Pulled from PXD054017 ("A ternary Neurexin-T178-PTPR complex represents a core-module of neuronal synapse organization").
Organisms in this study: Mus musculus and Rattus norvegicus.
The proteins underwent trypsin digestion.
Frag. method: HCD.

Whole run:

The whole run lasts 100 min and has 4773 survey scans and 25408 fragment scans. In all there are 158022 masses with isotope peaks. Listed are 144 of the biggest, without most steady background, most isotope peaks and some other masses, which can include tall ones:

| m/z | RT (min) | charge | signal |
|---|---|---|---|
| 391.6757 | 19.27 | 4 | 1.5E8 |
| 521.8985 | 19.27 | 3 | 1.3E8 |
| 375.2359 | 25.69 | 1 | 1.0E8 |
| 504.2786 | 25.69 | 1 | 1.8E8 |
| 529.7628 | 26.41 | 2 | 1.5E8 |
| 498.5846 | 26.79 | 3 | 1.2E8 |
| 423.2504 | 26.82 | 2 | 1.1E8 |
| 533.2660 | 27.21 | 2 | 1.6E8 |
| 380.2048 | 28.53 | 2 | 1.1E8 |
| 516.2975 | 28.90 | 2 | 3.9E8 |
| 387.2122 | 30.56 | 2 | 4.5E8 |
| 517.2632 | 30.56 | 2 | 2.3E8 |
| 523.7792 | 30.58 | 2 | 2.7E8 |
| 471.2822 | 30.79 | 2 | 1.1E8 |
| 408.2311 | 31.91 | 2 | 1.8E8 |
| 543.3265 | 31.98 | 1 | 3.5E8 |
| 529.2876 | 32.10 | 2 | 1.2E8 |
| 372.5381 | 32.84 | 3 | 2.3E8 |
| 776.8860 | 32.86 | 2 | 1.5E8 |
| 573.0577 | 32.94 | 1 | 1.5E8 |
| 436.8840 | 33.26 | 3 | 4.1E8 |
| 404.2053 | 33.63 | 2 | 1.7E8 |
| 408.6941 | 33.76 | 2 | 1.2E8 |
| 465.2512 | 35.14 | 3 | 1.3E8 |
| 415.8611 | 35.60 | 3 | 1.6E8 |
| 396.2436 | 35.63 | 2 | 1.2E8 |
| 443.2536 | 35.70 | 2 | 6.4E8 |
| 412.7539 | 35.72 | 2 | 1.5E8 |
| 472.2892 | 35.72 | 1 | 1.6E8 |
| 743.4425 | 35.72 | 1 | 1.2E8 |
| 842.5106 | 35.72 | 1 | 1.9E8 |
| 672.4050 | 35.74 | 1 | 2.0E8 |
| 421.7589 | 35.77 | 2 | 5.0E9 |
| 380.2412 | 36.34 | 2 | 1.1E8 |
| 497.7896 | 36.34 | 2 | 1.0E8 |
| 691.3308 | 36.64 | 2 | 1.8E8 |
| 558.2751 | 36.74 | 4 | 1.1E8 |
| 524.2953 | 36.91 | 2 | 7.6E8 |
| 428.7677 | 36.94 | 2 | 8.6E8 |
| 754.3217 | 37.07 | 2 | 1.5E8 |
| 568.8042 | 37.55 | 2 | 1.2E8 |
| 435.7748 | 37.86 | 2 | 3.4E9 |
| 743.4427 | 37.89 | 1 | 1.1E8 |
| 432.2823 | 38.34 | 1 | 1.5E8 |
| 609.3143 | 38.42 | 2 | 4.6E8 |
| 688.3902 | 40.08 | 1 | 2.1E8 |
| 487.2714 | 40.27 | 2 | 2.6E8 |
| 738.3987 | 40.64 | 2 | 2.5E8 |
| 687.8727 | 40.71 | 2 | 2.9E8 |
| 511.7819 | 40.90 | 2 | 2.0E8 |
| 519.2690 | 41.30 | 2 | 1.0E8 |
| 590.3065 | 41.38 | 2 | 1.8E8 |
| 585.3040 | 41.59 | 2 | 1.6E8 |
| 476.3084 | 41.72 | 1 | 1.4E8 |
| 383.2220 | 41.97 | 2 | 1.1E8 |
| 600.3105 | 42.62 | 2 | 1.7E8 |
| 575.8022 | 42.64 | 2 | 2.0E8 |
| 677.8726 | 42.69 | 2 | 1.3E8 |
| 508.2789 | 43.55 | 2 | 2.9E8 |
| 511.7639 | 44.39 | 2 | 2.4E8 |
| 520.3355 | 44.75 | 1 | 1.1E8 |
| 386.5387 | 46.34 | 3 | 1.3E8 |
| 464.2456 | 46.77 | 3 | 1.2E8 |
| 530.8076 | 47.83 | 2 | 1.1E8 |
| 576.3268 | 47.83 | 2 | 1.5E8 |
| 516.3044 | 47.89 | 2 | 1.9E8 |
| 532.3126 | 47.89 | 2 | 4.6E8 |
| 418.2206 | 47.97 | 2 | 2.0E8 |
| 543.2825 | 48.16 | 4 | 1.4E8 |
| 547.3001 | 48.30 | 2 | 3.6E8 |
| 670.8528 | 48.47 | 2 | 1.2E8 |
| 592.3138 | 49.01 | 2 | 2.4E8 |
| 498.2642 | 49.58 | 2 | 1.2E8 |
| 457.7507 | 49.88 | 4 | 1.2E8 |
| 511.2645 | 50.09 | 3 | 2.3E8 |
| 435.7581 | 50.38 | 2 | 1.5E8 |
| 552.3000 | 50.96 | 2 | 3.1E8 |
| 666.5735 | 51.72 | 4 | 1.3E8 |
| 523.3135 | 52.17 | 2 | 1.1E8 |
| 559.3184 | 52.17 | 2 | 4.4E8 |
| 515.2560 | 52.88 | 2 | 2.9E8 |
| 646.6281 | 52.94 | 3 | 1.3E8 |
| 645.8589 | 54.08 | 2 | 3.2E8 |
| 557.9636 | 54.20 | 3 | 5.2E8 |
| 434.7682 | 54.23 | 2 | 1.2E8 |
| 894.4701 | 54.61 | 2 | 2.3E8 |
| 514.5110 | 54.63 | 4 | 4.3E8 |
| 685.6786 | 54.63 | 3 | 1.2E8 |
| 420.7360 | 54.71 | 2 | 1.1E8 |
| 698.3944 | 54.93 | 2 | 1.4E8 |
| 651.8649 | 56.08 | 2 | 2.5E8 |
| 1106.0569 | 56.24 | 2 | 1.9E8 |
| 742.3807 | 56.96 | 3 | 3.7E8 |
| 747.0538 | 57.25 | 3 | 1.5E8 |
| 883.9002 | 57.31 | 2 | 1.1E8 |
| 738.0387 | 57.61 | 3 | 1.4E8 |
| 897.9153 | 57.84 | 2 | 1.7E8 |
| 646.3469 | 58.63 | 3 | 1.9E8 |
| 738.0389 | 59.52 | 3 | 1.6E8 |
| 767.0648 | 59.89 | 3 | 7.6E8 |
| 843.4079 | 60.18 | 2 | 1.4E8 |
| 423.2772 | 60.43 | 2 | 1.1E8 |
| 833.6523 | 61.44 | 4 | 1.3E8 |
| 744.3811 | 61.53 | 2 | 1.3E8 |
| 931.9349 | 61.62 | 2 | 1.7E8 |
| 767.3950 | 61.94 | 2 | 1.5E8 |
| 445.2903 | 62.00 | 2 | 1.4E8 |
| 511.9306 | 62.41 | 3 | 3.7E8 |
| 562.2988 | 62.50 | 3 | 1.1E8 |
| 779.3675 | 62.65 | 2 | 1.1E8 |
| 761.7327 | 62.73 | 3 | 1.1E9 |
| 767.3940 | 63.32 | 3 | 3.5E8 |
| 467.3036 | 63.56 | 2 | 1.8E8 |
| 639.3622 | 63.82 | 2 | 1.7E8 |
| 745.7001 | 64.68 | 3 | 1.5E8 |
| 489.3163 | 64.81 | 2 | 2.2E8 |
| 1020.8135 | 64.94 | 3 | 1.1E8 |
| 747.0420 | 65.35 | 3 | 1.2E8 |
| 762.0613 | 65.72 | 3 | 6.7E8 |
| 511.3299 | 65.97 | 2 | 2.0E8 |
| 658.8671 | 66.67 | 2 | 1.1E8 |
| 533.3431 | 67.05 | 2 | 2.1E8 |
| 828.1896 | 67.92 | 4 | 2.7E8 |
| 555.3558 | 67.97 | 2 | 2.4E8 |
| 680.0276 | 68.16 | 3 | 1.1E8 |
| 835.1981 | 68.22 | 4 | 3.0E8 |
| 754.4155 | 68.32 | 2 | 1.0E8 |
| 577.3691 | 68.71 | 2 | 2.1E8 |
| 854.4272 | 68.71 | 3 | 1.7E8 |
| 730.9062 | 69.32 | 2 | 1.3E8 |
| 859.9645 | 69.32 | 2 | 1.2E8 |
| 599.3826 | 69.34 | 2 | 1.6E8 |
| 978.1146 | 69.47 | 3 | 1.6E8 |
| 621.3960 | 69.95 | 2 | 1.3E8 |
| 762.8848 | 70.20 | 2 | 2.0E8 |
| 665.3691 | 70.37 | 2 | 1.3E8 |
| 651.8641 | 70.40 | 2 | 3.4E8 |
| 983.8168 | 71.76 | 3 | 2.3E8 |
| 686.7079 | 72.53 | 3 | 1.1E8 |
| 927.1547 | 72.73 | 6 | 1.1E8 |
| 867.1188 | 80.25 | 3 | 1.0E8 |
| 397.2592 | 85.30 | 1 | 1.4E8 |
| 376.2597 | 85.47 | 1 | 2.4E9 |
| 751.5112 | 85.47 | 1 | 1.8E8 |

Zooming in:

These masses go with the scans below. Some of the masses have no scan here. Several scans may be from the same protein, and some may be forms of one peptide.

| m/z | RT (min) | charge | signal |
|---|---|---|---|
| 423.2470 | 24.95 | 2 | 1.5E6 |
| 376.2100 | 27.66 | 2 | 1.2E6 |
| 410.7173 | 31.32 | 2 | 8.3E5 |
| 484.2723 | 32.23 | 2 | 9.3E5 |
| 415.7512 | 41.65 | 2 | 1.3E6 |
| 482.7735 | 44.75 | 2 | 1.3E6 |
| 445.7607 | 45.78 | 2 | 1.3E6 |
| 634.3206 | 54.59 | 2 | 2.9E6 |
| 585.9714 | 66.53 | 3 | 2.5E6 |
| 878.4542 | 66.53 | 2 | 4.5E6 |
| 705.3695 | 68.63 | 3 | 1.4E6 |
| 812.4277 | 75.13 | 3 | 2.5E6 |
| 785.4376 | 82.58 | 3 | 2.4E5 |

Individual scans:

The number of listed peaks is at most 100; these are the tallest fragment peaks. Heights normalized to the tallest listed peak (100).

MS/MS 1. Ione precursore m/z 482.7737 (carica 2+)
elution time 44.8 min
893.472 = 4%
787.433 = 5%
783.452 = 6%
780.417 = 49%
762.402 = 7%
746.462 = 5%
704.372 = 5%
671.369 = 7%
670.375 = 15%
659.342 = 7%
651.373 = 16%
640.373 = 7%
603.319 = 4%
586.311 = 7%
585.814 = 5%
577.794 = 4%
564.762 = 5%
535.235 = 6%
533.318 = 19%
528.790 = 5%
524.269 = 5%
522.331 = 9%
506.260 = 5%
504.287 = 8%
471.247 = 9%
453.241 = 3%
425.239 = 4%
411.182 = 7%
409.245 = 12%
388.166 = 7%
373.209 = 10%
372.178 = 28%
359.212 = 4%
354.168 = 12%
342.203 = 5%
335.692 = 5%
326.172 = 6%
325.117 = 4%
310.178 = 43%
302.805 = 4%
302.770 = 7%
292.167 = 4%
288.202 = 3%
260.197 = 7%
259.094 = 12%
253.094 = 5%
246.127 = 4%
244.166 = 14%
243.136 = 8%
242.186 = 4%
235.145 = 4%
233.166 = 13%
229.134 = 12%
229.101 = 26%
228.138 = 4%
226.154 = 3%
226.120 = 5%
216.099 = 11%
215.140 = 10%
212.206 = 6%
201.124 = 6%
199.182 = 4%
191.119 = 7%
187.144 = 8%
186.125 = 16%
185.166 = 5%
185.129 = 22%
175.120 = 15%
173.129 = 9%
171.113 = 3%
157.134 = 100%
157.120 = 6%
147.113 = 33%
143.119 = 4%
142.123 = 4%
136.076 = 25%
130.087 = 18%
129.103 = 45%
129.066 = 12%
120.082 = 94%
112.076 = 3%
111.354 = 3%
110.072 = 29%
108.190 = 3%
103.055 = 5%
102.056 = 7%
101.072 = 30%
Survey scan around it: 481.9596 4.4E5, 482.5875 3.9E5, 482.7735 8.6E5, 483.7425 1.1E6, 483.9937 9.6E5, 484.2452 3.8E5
Match: ALEELVYK
Match probability: 0.99
From: CST complex subunit CTC1 (Ctc1, A0A8I6AE77, Rattus norvegicus)
Fragment ions:
m/z 147.113: y1
m/z 310.178: y2
m/z 409.245: y3
m/z 522.331: y4
m/z 651.373: y5
m/z 780.417: y6
m/z 185.129: b2
m/z 129.103: y1-18
m/z 130.087: y1-17
m/z 292.167: y2-18
m/z 762.402: y6-18
m/z 157.134: a2
m/z 342.203: int(ELV)
m/z 354.168: int(LEE-18)
m/z 372.178: int(LEE)
m/z 471.247: int(EELV)
m/z 102.056: imm(E)
m/z 136.076: imm(Y)

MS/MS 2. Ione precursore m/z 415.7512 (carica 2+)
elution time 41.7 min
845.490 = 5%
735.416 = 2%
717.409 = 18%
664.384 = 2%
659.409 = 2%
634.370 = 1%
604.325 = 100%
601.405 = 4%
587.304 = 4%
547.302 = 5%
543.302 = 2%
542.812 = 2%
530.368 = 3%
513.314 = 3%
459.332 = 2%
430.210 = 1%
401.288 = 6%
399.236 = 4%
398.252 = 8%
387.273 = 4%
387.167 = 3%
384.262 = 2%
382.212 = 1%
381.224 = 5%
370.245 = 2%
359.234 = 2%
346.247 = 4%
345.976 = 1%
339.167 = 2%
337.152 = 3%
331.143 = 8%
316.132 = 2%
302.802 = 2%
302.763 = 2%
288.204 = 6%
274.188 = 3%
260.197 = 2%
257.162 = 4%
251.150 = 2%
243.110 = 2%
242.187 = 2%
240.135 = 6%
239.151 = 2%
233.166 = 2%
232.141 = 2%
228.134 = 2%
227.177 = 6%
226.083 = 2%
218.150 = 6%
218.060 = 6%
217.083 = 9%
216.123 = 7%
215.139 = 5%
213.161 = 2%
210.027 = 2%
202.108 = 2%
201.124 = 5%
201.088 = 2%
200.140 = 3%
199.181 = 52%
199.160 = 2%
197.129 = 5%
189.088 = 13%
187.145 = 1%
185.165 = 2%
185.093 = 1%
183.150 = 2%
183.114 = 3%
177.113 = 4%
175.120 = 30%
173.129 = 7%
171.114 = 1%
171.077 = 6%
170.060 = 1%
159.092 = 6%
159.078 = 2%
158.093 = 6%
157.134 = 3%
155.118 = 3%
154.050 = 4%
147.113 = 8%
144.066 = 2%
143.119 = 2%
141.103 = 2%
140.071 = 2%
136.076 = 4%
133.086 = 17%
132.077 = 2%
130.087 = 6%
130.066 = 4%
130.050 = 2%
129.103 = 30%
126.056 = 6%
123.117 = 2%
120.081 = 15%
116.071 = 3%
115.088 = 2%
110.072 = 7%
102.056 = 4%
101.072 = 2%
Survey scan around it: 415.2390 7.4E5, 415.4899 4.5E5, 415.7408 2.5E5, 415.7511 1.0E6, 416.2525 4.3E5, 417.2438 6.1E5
Match: LIGC(cam)LVR
Match probability: 0.99
From: CST complex subunit CTC1 (Ctc1, A0A8I6AE77, Rattus norvegicus)
Fragment ions:
m/z 175.120: y1
m/z 274.188: y2
m/z 387.273: y3
m/z 547.302: y4
m/z 604.325: y5
m/z 717.409: y6
m/z 227.177: b2
m/z 158.093: y1-17
m/z 257.162: y2-17
m/z 370.245: y3-17
m/z 587.304: y5-17
m/z 199.181: a2
m/z 143.119: int(IG-28)
m/z 171.114: int(IG)
m/z 185.165: int(LV-28)
m/z 213.161: int(LV)
m/z 218.060: int(GC(cam))
m/z 331.143: int(IGC(cam))
m/z 430.210: int(GC(cam)LV)

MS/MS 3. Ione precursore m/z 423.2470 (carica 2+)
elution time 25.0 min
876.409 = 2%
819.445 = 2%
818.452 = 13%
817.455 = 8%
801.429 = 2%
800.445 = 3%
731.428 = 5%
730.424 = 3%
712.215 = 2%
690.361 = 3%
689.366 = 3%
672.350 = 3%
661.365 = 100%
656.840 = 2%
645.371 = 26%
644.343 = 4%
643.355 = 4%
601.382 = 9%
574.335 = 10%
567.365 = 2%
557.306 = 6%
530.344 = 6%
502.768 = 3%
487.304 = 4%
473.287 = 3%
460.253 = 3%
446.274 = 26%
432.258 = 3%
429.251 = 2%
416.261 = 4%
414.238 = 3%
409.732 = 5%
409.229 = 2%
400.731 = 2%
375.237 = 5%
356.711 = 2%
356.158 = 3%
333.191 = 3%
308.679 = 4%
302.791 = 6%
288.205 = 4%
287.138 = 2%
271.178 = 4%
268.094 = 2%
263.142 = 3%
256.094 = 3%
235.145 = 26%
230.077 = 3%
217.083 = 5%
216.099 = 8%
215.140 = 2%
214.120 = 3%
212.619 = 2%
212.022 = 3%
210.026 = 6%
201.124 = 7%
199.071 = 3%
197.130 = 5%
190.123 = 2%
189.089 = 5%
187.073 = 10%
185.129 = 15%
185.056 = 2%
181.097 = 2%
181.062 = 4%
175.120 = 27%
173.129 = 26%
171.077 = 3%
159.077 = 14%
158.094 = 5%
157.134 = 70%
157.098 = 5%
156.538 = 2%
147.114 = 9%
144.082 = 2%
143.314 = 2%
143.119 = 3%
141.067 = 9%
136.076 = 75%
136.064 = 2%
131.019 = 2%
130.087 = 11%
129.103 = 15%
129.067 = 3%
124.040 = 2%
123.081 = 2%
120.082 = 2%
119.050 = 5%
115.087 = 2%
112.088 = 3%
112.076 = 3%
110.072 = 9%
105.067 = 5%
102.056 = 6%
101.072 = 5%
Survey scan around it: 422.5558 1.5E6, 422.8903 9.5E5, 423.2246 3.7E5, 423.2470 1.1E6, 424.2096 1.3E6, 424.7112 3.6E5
Match: AISQASIR
Match probability: 0.99
From: CST complex subunit CTC1 (Ctc1, A0A8I6AE77, Rattus norvegicus)
Fragment ions:
m/z 175.120: y1
m/z 288.205: y2
m/z 375.237: y3
m/z 446.274: y4
m/z 574.335: y5
m/z 661.365: y6
m/z 185.129: b2
m/z 158.094: y1-17
m/z 271.178: y2-17
m/z 429.251: y4-17
m/z 557.306: y5-17
m/z 643.355: y6-18
m/z 644.343: y6-17
m/z 157.134: a2
m/z 414.238: precursor-18^2+
m/z 287.138: int(SQA)
m/z 101.072: imm(Q)
m/z 112.088: imm(R-17)
Looks chimeric with: YVGESEANIRK, charge 3, m/z 422.56; its peaks: y1 147.114, b2 263.142, y4 530.344, y5 601.382, y6 730.424, y7 817.455

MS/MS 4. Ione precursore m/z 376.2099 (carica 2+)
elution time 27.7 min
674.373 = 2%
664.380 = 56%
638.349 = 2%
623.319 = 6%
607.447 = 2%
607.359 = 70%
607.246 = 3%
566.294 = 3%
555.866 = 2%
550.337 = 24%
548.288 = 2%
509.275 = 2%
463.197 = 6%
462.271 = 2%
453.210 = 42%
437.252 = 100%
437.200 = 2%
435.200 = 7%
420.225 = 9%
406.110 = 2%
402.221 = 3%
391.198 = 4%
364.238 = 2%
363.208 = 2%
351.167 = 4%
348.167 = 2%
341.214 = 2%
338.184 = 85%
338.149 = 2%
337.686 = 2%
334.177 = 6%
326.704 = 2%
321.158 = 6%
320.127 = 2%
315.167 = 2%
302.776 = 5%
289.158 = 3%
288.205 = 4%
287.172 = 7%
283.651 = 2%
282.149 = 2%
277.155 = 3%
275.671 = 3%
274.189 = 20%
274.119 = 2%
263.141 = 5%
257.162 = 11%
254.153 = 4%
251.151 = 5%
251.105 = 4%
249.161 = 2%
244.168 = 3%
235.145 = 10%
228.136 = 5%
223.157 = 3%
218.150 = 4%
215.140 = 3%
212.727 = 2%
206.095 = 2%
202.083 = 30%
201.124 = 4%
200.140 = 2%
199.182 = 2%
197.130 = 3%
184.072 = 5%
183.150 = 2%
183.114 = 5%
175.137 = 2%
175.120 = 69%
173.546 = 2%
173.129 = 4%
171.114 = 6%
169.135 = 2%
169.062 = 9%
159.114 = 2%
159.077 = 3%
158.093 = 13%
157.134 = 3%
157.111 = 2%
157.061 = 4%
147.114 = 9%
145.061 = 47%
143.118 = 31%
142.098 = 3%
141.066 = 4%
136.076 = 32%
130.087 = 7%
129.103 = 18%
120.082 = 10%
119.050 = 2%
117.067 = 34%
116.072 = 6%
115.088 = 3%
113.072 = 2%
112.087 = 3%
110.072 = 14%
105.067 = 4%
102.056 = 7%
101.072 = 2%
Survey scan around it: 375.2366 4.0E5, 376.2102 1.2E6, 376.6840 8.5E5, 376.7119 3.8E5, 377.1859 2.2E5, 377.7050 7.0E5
Match: SGGLYVR
Match probability: 0.99
From: CST complex subunit CTC1 (Ctc1, A0A8I6AE77, Rattus norvegicus)
Fragment ions:
m/z 175.120: y1
m/z 274.189: y2
m/z 437.252: y3
m/z 550.337: y4
m/z 275.671: y4^2+
m/z 607.359: y5
m/z 664.380: y6
m/z 145.061: b2
m/z 202.083: b3
m/z 315.167: b4
m/z 157.111: y1-18
m/z 158.093: y1-17
m/z 257.162: y2-17
m/z 420.225: y3-17
m/z 184.072: b3-18
m/z 117.067: a2
m/z 287.172: a4
m/z 143.118: int(GL-28)
m/z 171.114: int(GL)
m/z 228.136: int(GGL)
m/z 235.145: int(YV-28)
m/z 249.161: int(LY-28)
m/z 263.141: int(YV)
m/z 277.155: int(LY)
m/z 334.177: int(GLY)
m/z 391.198: int(GGLY)
m/z 112.087: imm(R-17)
m/z 136.076: imm(Y)

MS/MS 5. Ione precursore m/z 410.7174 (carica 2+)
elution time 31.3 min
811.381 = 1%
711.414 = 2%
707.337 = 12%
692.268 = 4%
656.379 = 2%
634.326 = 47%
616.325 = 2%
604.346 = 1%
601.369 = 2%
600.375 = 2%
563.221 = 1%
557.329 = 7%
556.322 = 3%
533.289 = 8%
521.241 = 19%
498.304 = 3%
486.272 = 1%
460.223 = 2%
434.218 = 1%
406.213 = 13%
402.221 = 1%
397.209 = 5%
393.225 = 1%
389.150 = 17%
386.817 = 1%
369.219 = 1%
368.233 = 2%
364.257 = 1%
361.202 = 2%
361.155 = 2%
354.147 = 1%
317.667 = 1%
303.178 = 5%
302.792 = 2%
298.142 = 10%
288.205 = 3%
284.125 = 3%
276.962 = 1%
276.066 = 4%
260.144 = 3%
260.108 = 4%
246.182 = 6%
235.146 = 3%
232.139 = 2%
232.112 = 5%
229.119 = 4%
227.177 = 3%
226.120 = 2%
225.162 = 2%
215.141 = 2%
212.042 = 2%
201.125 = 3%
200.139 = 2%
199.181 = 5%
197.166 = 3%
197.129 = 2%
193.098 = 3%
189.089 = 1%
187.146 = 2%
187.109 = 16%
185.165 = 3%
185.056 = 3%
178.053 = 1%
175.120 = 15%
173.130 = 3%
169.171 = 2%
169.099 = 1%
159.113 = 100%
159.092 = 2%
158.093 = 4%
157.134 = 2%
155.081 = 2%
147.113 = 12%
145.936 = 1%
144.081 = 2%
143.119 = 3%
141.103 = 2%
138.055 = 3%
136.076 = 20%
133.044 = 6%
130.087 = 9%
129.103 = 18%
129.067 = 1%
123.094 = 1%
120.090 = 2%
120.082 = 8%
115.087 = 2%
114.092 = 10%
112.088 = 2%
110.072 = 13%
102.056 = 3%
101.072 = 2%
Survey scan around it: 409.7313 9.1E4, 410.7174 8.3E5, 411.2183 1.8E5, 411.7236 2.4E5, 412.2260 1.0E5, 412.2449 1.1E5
Match: SVIDC(cam)VK
Match probability: 0.98
From: CST complex subunit CTC1 (Ctc1, A0A8I6AE77, Rattus norvegicus)
Fragment ions:
m/z 147.113: y1
m/z 246.182: y2
m/z 406.213: y3
m/z 521.241: y4
m/z 634.326: y5
m/z 317.667: y5^2+
m/z 187.109: b2
m/z 129.103: y1-18
m/z 130.087: y1-17
m/z 169.099: b2-18
m/z 397.209: b4-18
m/z 159.113: a2
m/z 201.125: int(ID-28)
m/z 229.119: int(ID)
m/z 232.112: int(C(cam)V-28)
m/z 260.108: int(C(cam)V)
m/z 276.066: int(DC(cam))
m/z 389.150: int(IDC(cam))
m/z 133.044: imm(C(cam))

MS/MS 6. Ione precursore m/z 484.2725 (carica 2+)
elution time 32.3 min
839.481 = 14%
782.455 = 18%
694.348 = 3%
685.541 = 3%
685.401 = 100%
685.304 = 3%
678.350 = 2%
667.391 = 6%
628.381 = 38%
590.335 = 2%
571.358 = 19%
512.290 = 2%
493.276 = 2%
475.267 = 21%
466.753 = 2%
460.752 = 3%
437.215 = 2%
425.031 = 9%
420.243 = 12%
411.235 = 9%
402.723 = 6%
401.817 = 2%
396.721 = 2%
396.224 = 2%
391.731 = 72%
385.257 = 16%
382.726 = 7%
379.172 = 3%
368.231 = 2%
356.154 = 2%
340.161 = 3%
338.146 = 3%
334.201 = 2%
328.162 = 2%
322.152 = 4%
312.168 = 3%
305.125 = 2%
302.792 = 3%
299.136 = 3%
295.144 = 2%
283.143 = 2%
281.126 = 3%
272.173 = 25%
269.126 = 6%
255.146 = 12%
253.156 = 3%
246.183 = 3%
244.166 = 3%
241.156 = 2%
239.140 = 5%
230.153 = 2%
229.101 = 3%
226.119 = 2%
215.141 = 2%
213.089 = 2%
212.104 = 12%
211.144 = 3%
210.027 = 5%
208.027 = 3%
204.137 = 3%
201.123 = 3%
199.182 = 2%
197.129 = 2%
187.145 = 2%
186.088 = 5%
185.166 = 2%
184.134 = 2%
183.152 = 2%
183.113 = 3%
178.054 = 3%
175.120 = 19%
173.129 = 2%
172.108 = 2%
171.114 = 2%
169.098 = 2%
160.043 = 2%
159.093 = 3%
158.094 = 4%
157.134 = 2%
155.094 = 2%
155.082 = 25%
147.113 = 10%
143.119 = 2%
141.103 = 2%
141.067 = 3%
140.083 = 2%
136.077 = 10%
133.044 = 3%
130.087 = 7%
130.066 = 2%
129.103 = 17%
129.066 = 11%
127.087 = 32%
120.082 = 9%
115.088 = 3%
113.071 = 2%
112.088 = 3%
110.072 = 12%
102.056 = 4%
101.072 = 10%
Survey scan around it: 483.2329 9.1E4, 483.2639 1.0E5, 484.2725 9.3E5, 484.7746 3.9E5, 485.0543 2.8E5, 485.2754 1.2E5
Match: GAGPGGSVLPR
Match probability: 0.99
From: CST complex subunit CTC1 (Ctc1, A0A8I6AE77, Rattus norvegicus)
Fragment ions:
m/z 175.120: y1
m/z 272.173: y2
m/z 385.257: y3
m/z 571.358: y5
m/z 628.381: y6
m/z 685.401: y7
m/z 782.455: y8
m/z 391.731: y8^2+
m/z 839.481: y9
m/z 420.243: y9^2+
m/z 129.066: b2
m/z 186.088: b3
m/z 283.143: b4
m/z 340.161: b5
m/z 255.146: y2-17
m/z 368.231: y3-17
m/z 667.391: y7-18
m/z 334.201: y7-18^2+
m/z 382.726: y8-18^2+
m/z 411.235: y9-18^2+
m/z 322.152: b5-18
m/z 379.172: b6-18
m/z 101.072: a2
m/z 158.094: a3
m/z 312.168: a5
m/z 475.267: precursor-18^2+
m/z 127.087: int(GP-28)
m/z 155.082: int(GP)
m/z 183.152: int(LP-28)
m/z 211.144: int(LP)
m/z 212.104: int(GPG)
m/z 226.119: int(AGP)
m/z 269.126: int(GPGG)
m/z 299.136: int(PGGS)
m/z 112.088: imm(R-17)

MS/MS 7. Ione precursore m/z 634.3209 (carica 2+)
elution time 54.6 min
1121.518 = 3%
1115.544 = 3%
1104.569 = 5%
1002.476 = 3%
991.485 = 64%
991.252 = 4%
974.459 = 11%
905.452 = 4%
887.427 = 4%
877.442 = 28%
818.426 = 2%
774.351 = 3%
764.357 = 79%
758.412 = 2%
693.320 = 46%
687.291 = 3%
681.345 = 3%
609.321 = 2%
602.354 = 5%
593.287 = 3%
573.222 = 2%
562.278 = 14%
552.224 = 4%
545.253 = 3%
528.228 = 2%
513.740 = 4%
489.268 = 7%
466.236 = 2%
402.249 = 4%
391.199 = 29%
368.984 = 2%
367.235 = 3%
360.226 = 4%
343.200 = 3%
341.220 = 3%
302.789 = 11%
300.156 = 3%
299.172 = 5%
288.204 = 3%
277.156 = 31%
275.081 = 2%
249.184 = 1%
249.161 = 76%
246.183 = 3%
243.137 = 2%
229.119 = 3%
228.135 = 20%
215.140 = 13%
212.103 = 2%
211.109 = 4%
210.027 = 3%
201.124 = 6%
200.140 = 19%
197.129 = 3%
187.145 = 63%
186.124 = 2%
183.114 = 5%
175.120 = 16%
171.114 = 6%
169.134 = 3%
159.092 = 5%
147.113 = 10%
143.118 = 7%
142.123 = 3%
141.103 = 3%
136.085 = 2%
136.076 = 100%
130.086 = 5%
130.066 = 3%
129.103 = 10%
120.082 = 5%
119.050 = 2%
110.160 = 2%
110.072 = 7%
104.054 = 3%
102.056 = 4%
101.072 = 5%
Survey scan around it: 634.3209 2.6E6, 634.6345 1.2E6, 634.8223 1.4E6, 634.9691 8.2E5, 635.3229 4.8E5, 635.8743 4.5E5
Match: YLNLAMC(cam)NLR
Match probability: 0.99
From: Leucine-rich repeat-containing protein 4C (Lrrc4c, Q8C031, Mus musculus)
Fragment ions:
m/z 175.120: y1
m/z 288.204: y2
m/z 402.249: y3
m/z 562.278: y4
m/z 693.320: y5
m/z 764.357: y6
m/z 877.442: y7
m/z 991.485: y8
m/z 1104.569: y9
m/z 277.156: b2
m/z 391.199: b3
m/z 545.253: y4-17
m/z 974.459: y8-17
m/z 249.161: a2
m/z 200.140: int(LN-28)
m/z 228.135: int(LN)
m/z 275.081: int(C(cam)N)
m/z 299.172: int(NLA)
m/z 341.220: int(LNL)
m/z 104.054: imm(M)
m/z 136.076: imm(Y)

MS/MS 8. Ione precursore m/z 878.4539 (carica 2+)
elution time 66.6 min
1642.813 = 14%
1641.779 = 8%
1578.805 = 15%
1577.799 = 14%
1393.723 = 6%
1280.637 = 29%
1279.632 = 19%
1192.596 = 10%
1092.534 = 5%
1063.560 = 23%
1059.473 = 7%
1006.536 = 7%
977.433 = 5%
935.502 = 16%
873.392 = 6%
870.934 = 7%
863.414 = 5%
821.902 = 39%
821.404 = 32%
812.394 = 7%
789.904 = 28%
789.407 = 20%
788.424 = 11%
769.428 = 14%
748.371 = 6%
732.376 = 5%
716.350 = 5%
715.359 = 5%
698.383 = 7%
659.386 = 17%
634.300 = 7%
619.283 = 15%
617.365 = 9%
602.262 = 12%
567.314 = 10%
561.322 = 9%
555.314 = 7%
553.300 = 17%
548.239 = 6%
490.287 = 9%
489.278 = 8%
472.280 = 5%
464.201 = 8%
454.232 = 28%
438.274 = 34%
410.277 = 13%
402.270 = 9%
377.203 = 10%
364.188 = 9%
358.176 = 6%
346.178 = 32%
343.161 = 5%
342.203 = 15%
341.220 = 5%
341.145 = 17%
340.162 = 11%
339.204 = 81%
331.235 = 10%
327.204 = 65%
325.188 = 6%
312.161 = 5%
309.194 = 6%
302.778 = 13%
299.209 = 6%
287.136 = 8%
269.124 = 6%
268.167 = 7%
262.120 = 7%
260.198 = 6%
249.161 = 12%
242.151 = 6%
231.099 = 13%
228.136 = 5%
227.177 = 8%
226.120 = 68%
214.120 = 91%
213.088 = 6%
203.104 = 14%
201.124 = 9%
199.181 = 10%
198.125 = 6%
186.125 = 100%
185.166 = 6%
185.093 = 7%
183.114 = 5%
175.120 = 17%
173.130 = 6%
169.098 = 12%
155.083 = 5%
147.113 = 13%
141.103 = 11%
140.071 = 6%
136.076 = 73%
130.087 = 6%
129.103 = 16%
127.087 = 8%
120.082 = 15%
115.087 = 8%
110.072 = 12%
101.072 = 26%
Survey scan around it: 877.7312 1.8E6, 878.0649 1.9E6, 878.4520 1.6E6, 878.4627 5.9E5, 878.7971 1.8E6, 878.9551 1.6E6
Match: LSYISEGAFEGLSNLR
Match probability: 0.99
From: Leucine-rich repeat-containing protein 4C (Lrrc4c, Q8C031, Mus musculus)
Fragment ions:
m/z 175.120: y1
m/z 489.278: y4
m/z 659.386: y6
m/z 788.424: y7
m/z 935.502: y8
m/z 1006.536: y9
m/z 1063.560: y10
m/z 1192.596: y11
m/z 1279.632: y12
m/z 1642.813: y15
m/z 821.902: y15^2+
m/z 201.124: b2
m/z 364.188: b3
m/z 821.404: b8
m/z 183.114: b2-18
m/z 346.178: b3-18
m/z 173.130: a2
m/z 120.082: imm(F)
m/z 136.076: imm(Y)
m/z 1280.637: y12 isotope
Looks chimeric with: NVLLDPQLVPGGGASEM(ox)AVAHALTEK, charge 3, m/z 878.46; its peaks: y1 147.113, b2 214.120, b3 327.204, y3 377.203, y4 490.287, b5 555.314, y5 561.322, y6 698.383

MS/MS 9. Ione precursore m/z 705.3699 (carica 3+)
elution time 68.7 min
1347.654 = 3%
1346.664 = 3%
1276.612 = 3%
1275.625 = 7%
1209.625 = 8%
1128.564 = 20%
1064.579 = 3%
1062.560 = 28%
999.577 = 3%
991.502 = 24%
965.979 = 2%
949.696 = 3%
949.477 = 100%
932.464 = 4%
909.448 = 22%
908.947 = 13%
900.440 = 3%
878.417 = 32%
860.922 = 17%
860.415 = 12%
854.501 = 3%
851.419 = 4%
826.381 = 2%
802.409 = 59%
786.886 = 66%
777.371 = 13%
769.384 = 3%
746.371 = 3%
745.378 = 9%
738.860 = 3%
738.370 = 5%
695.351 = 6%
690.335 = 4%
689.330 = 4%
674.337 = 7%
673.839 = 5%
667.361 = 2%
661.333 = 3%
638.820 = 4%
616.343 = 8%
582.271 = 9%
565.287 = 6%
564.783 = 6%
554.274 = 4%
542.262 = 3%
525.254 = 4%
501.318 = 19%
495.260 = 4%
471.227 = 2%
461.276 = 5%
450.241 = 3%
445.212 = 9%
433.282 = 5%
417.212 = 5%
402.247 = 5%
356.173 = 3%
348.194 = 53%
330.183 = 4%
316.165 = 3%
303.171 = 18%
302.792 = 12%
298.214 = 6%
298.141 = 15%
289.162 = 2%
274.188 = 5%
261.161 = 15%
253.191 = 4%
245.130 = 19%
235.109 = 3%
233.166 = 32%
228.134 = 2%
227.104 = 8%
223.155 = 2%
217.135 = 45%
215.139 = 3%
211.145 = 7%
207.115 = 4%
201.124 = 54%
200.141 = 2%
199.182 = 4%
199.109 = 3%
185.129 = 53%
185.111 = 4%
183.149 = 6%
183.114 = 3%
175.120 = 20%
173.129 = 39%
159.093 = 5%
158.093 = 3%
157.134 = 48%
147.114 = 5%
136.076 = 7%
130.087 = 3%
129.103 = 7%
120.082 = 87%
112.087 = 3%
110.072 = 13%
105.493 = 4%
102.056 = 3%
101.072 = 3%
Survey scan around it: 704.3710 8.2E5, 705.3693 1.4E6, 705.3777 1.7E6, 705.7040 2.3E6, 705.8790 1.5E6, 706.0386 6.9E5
Match: ALLPFPEAFHLTSC(cam)QLNR
Match probability: 0.99
From: CST complex subunit CTC1 (Ctc1, A0A8I6AE77, Rattus norvegicus)
Fragment ions:
m/z 175.120: y1
m/z 289.162: y2
m/z 402.247: y3
m/z 690.335: y5
m/z 777.371: y6
m/z 878.417: y7
m/z 991.502: y8
m/z 1128.564: y9
m/z 564.783: y9^2+
m/z 1275.625: y10
m/z 1346.664: y11
m/z 673.839: y11^2+
m/z 786.886: y13^2+
m/z 860.415: y14^2+
m/z 908.947: y15^2+
m/z 185.129: b2
m/z 298.214: b3
m/z 158.093: y1-17
m/z 851.419: y14-18^2+
m/z 900.440: y15-17^2+
m/z 157.134: a2
m/z 298.141: int(PEA)
m/z 356.173: int(AFH)
m/z 445.212: int(FPEA)
m/z 471.227: int(PFPE)
m/z 542.262: int(PFPEA)
m/z 582.271: int(PEAFH)
m/z 689.330: int(PFPEAF)
m/z 695.351: int(PEAFHL)
m/z 101.072: imm(Q)
m/z 102.056: imm(E)
m/z 110.072: imm(H)
m/z 112.087: imm(R-17)
m/z 120.082: imm(F)
m/z 565.287: y9^2+ isotope
m/z 674.337: y11^2+ isotope
m/z 860.922: y14^2+ isotope
m/z 909.448: y15^2+ isotope

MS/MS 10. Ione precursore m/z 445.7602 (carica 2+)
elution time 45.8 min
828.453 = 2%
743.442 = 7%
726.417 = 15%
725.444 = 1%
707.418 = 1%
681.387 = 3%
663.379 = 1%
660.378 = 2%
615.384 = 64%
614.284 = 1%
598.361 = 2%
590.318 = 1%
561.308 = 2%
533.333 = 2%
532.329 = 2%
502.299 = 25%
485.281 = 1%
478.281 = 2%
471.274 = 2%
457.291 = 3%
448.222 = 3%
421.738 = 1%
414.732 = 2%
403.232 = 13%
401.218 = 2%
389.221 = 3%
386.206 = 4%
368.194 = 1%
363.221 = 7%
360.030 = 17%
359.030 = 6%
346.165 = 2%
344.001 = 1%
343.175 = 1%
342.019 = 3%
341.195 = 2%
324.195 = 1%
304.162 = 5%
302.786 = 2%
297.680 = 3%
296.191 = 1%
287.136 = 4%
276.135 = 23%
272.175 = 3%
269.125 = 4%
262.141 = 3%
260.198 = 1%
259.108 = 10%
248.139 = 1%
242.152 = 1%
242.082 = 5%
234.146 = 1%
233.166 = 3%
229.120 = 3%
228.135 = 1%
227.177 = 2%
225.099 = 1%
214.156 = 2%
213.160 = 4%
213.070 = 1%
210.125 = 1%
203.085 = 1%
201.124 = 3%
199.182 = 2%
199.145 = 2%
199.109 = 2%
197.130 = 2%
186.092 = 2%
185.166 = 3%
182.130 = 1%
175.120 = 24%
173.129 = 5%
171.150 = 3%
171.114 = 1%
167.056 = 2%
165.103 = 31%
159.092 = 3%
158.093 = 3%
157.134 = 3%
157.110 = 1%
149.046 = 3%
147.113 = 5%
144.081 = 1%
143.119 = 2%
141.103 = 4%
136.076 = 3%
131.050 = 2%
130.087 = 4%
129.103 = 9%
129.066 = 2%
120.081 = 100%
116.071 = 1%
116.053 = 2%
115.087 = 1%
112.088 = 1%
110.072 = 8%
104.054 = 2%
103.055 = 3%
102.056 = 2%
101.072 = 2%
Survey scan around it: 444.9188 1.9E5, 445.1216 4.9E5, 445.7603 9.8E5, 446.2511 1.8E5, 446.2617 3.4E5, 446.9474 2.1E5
Match: FQLVVER
Match probability: 0.99
From: CST complex subunit CTC1 (Ctc1, A0A8I6AE77, Rattus norvegicus)
Fragment ions:
m/z 175.120: y1
m/z 304.162: y2
m/z 403.232: y3
m/z 502.299: y4
m/z 615.384: y5
m/z 743.442: y6
m/z 276.135: b2
m/z 389.221: b3
m/z 157.110: y1-18
m/z 158.093: y1-17
m/z 287.136: y2-17
m/z 386.206: y3-17
m/z 598.361: y5-17
m/z 726.417: y6-17
m/z 363.221: y6-18^2+
m/z 259.108: b2-17
m/z 248.139: a2
m/z 171.150: int(VV-28)
m/z 185.166: int(LV-28)
m/z 199.145: int(VV)
m/z 201.124: int(VE-28)
m/z 213.160: int(LV)
m/z 214.156: int(QL-28)
m/z 229.120: int(VE)
m/z 242.152: int(QL)
m/z 101.072: imm(Q)
m/z 102.056: imm(E)
m/z 112.088: imm(R-17)
m/z 120.081: imm(F)

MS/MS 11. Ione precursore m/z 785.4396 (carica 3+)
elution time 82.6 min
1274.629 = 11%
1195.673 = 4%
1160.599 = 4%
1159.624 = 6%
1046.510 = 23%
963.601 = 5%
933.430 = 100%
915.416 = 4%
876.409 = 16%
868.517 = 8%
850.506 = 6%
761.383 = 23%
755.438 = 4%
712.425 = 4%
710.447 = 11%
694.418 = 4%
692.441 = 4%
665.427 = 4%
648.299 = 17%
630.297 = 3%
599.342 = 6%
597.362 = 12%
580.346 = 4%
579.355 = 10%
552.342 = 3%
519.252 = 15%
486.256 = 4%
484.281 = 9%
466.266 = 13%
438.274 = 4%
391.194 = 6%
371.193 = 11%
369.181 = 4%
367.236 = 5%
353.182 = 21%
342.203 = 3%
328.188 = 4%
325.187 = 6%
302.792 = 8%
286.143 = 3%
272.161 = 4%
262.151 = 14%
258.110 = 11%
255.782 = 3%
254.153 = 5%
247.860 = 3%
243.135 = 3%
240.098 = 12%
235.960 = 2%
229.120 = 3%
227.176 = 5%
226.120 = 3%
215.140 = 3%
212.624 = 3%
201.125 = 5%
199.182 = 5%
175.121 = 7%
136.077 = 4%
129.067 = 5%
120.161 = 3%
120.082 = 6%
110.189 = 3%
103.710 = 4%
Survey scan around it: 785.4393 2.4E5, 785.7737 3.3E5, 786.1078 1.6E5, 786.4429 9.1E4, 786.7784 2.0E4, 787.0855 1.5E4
Match: EQLLLLGTLVDLLGDLEQESR
Match probability: 0.99
From: CST complex subunit CTC1 (Ctc1, A0A8I6AE77, Rattus norvegicus)
Fragment ions:
m/z 175.121: y1
m/z 262.151: y2
m/z 391.194: y3
m/z 519.252: y4
m/z 648.299: y5
m/z 761.383: y6
m/z 876.409: y7
m/z 933.430: y8
m/z 1046.510: y9
m/z 1274.629: y11
m/z 258.110: b2
m/z 371.193: b3
m/z 484.281: b4
m/z 597.362: b5
m/z 710.447: b6
m/z 868.517: b8
m/z 915.416: y8-18
m/z 240.098: b2-18
m/z 353.182: b3-18
m/z 466.266: b4-18
m/z 579.355: b5-18
m/z 580.346: b5-17
m/z 692.441: b6-18
m/z 850.506: b8-18
m/z 963.601: b9-18
m/z 199.182: int(LL-28)
m/z 201.125: int(DL-28)
m/z 215.140: int(TL)
m/z 227.176: int(LL)
m/z 229.120: int(DL)
m/z 243.135: int(LE)
m/z 254.153: int(LGT-18)
m/z 272.161: int(LGT)
m/z 286.143: int(LGD)
m/z 328.188: int(LVD)
m/z 342.203: int(DLL)

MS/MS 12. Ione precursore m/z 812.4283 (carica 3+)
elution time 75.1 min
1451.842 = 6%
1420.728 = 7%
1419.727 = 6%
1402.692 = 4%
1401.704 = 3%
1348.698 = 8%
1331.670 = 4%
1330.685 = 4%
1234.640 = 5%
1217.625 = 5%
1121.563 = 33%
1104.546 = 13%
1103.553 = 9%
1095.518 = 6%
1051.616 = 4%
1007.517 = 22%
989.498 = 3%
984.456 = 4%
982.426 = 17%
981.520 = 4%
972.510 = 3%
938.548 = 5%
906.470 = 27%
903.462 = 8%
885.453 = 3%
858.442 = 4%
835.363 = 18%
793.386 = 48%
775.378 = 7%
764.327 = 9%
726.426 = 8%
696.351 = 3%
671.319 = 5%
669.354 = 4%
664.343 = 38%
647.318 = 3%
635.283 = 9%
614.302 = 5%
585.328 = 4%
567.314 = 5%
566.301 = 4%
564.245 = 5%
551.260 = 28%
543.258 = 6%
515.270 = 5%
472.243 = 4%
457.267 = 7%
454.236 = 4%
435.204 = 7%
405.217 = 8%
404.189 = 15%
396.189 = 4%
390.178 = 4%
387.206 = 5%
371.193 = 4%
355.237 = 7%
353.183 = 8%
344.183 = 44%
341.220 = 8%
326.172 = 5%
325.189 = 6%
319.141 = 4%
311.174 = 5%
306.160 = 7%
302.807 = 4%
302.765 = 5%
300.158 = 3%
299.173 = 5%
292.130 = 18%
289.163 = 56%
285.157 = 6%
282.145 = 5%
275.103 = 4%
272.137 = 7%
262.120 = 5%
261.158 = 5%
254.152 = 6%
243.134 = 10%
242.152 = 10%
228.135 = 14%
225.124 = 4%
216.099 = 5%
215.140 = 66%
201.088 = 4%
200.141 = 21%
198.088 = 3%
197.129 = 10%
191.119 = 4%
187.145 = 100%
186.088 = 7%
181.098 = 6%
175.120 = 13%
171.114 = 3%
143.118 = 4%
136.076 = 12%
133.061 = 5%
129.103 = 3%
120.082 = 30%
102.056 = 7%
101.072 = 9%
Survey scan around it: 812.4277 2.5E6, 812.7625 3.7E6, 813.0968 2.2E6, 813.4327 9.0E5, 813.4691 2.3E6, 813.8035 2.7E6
Match: TIEIGAFNGLANLNTLELFDNR
Match probability: 0.99
From: Leucine-rich repeat-containing protein 4C (Lrrc4c, Q8C031, Mus musculus)
Fragment ions:
m/z 175.120: y1
m/z 289.163: y2
m/z 404.189: y3
m/z 551.260: y4
m/z 664.343: y5
m/z 793.386: y6
m/z 906.470: y7
m/z 1007.517: y8
m/z 1121.563: y9
m/z 1234.640: y10
m/z 1348.698: y11
m/z 1419.727: y12
m/z 215.140: b2
m/z 344.183: b3
m/z 457.267: b4
m/z 585.328: b6
m/z 903.462: b9
m/z 272.137: y2-17
m/z 647.318: y5-17
m/z 775.378: y6-18
m/z 1103.553: y9-18
m/z 1104.546: y9-17
m/z 1217.625: y10-17
m/z 1330.685: y11-18
m/z 1331.670: y11-17
m/z 1401.704: y12-18
m/z 1402.692: y12-17
m/z 197.129: b2-18
m/z 326.172: b3-18
m/z 567.314: b6-18
m/z 885.453: b9-18
m/z 187.145: a2
m/z 143.118: int(IG-28)
m/z 171.114: int(IG)
m/z 186.088: int(AN)
m/z 198.088: int(NT-18)
m/z 200.141: int(NL-28)
m/z 216.099: int(NT)
m/z 225.124: int(IE-18)
m/z 228.135: int(NL)
m/z 242.152: int(IGA)
m/z 243.134: int(IE)
m/z 261.158: int(LF)
m/z 262.120: int(FN)
m/z 282.145: int(EIG-18)
m/z 285.157: int(NGL)
m/z 299.173: int(LAN)
m/z 300.158: int(EIG)
m/z 319.141: int(FNG)
m/z 371.193: int(EIGA)
m/z 390.178: int(GAFN)
m/z 102.056: imm(E)
m/z 120.082: imm(F)
m/z 1420.728: y12 isotope

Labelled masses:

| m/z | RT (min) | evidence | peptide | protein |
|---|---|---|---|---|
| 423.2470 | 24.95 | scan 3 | AISQASIR | Ctc1 |
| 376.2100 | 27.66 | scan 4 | SGGLYVR | Ctc1 |
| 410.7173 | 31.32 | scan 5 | SVIDC(cam)VK | Ctc1 |
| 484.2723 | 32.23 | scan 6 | GAGPGGSVLPR | Ctc1 |
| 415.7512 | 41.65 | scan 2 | LIGC(cam)LVR | Ctc1 |
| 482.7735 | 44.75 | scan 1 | ALEELVYK | Ctc1 |
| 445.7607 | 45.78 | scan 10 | FQLVVER | Ctc1 |
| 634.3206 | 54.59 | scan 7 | YLNLAMC(cam)NLR | Lrrc4c |
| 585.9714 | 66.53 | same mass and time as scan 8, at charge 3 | LSYISEGAFEGLSNLR | Lrrc4c |
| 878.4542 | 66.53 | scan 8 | LSYISEGAFEGLSNLR | Lrrc4c |
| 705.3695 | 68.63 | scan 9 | ALLPFPEAFHLTSC(cam)QLNR | Ctc1 |
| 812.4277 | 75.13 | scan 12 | TIEIGAFNGLANLNTLELFDNR | Lrrc4c |
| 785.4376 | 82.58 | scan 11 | EQLLLLGTLVDLLGDLEQESR | Ctc1 |

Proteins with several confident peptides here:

- Scans 1, 2, 3, 4, 5, 6, 9, 10 and 11: 9 peptides of CST complex subunit CTC1 (Ctc1, A0A8I6AE77, Rattus norvegicus). These scans cover residues 48-54, 105-143, 478-485, 576-593, 652-658, 662-668 and 1068-1075 of its 1218 residues.
- Scans 7, 8 and 12: 3 peptides of Leucine-rich repeat-containing protein 4C (Lrrc4c, Q8C031, Mus musculus). These scans cover residues 114-135 and 185-210 of its 640 residues.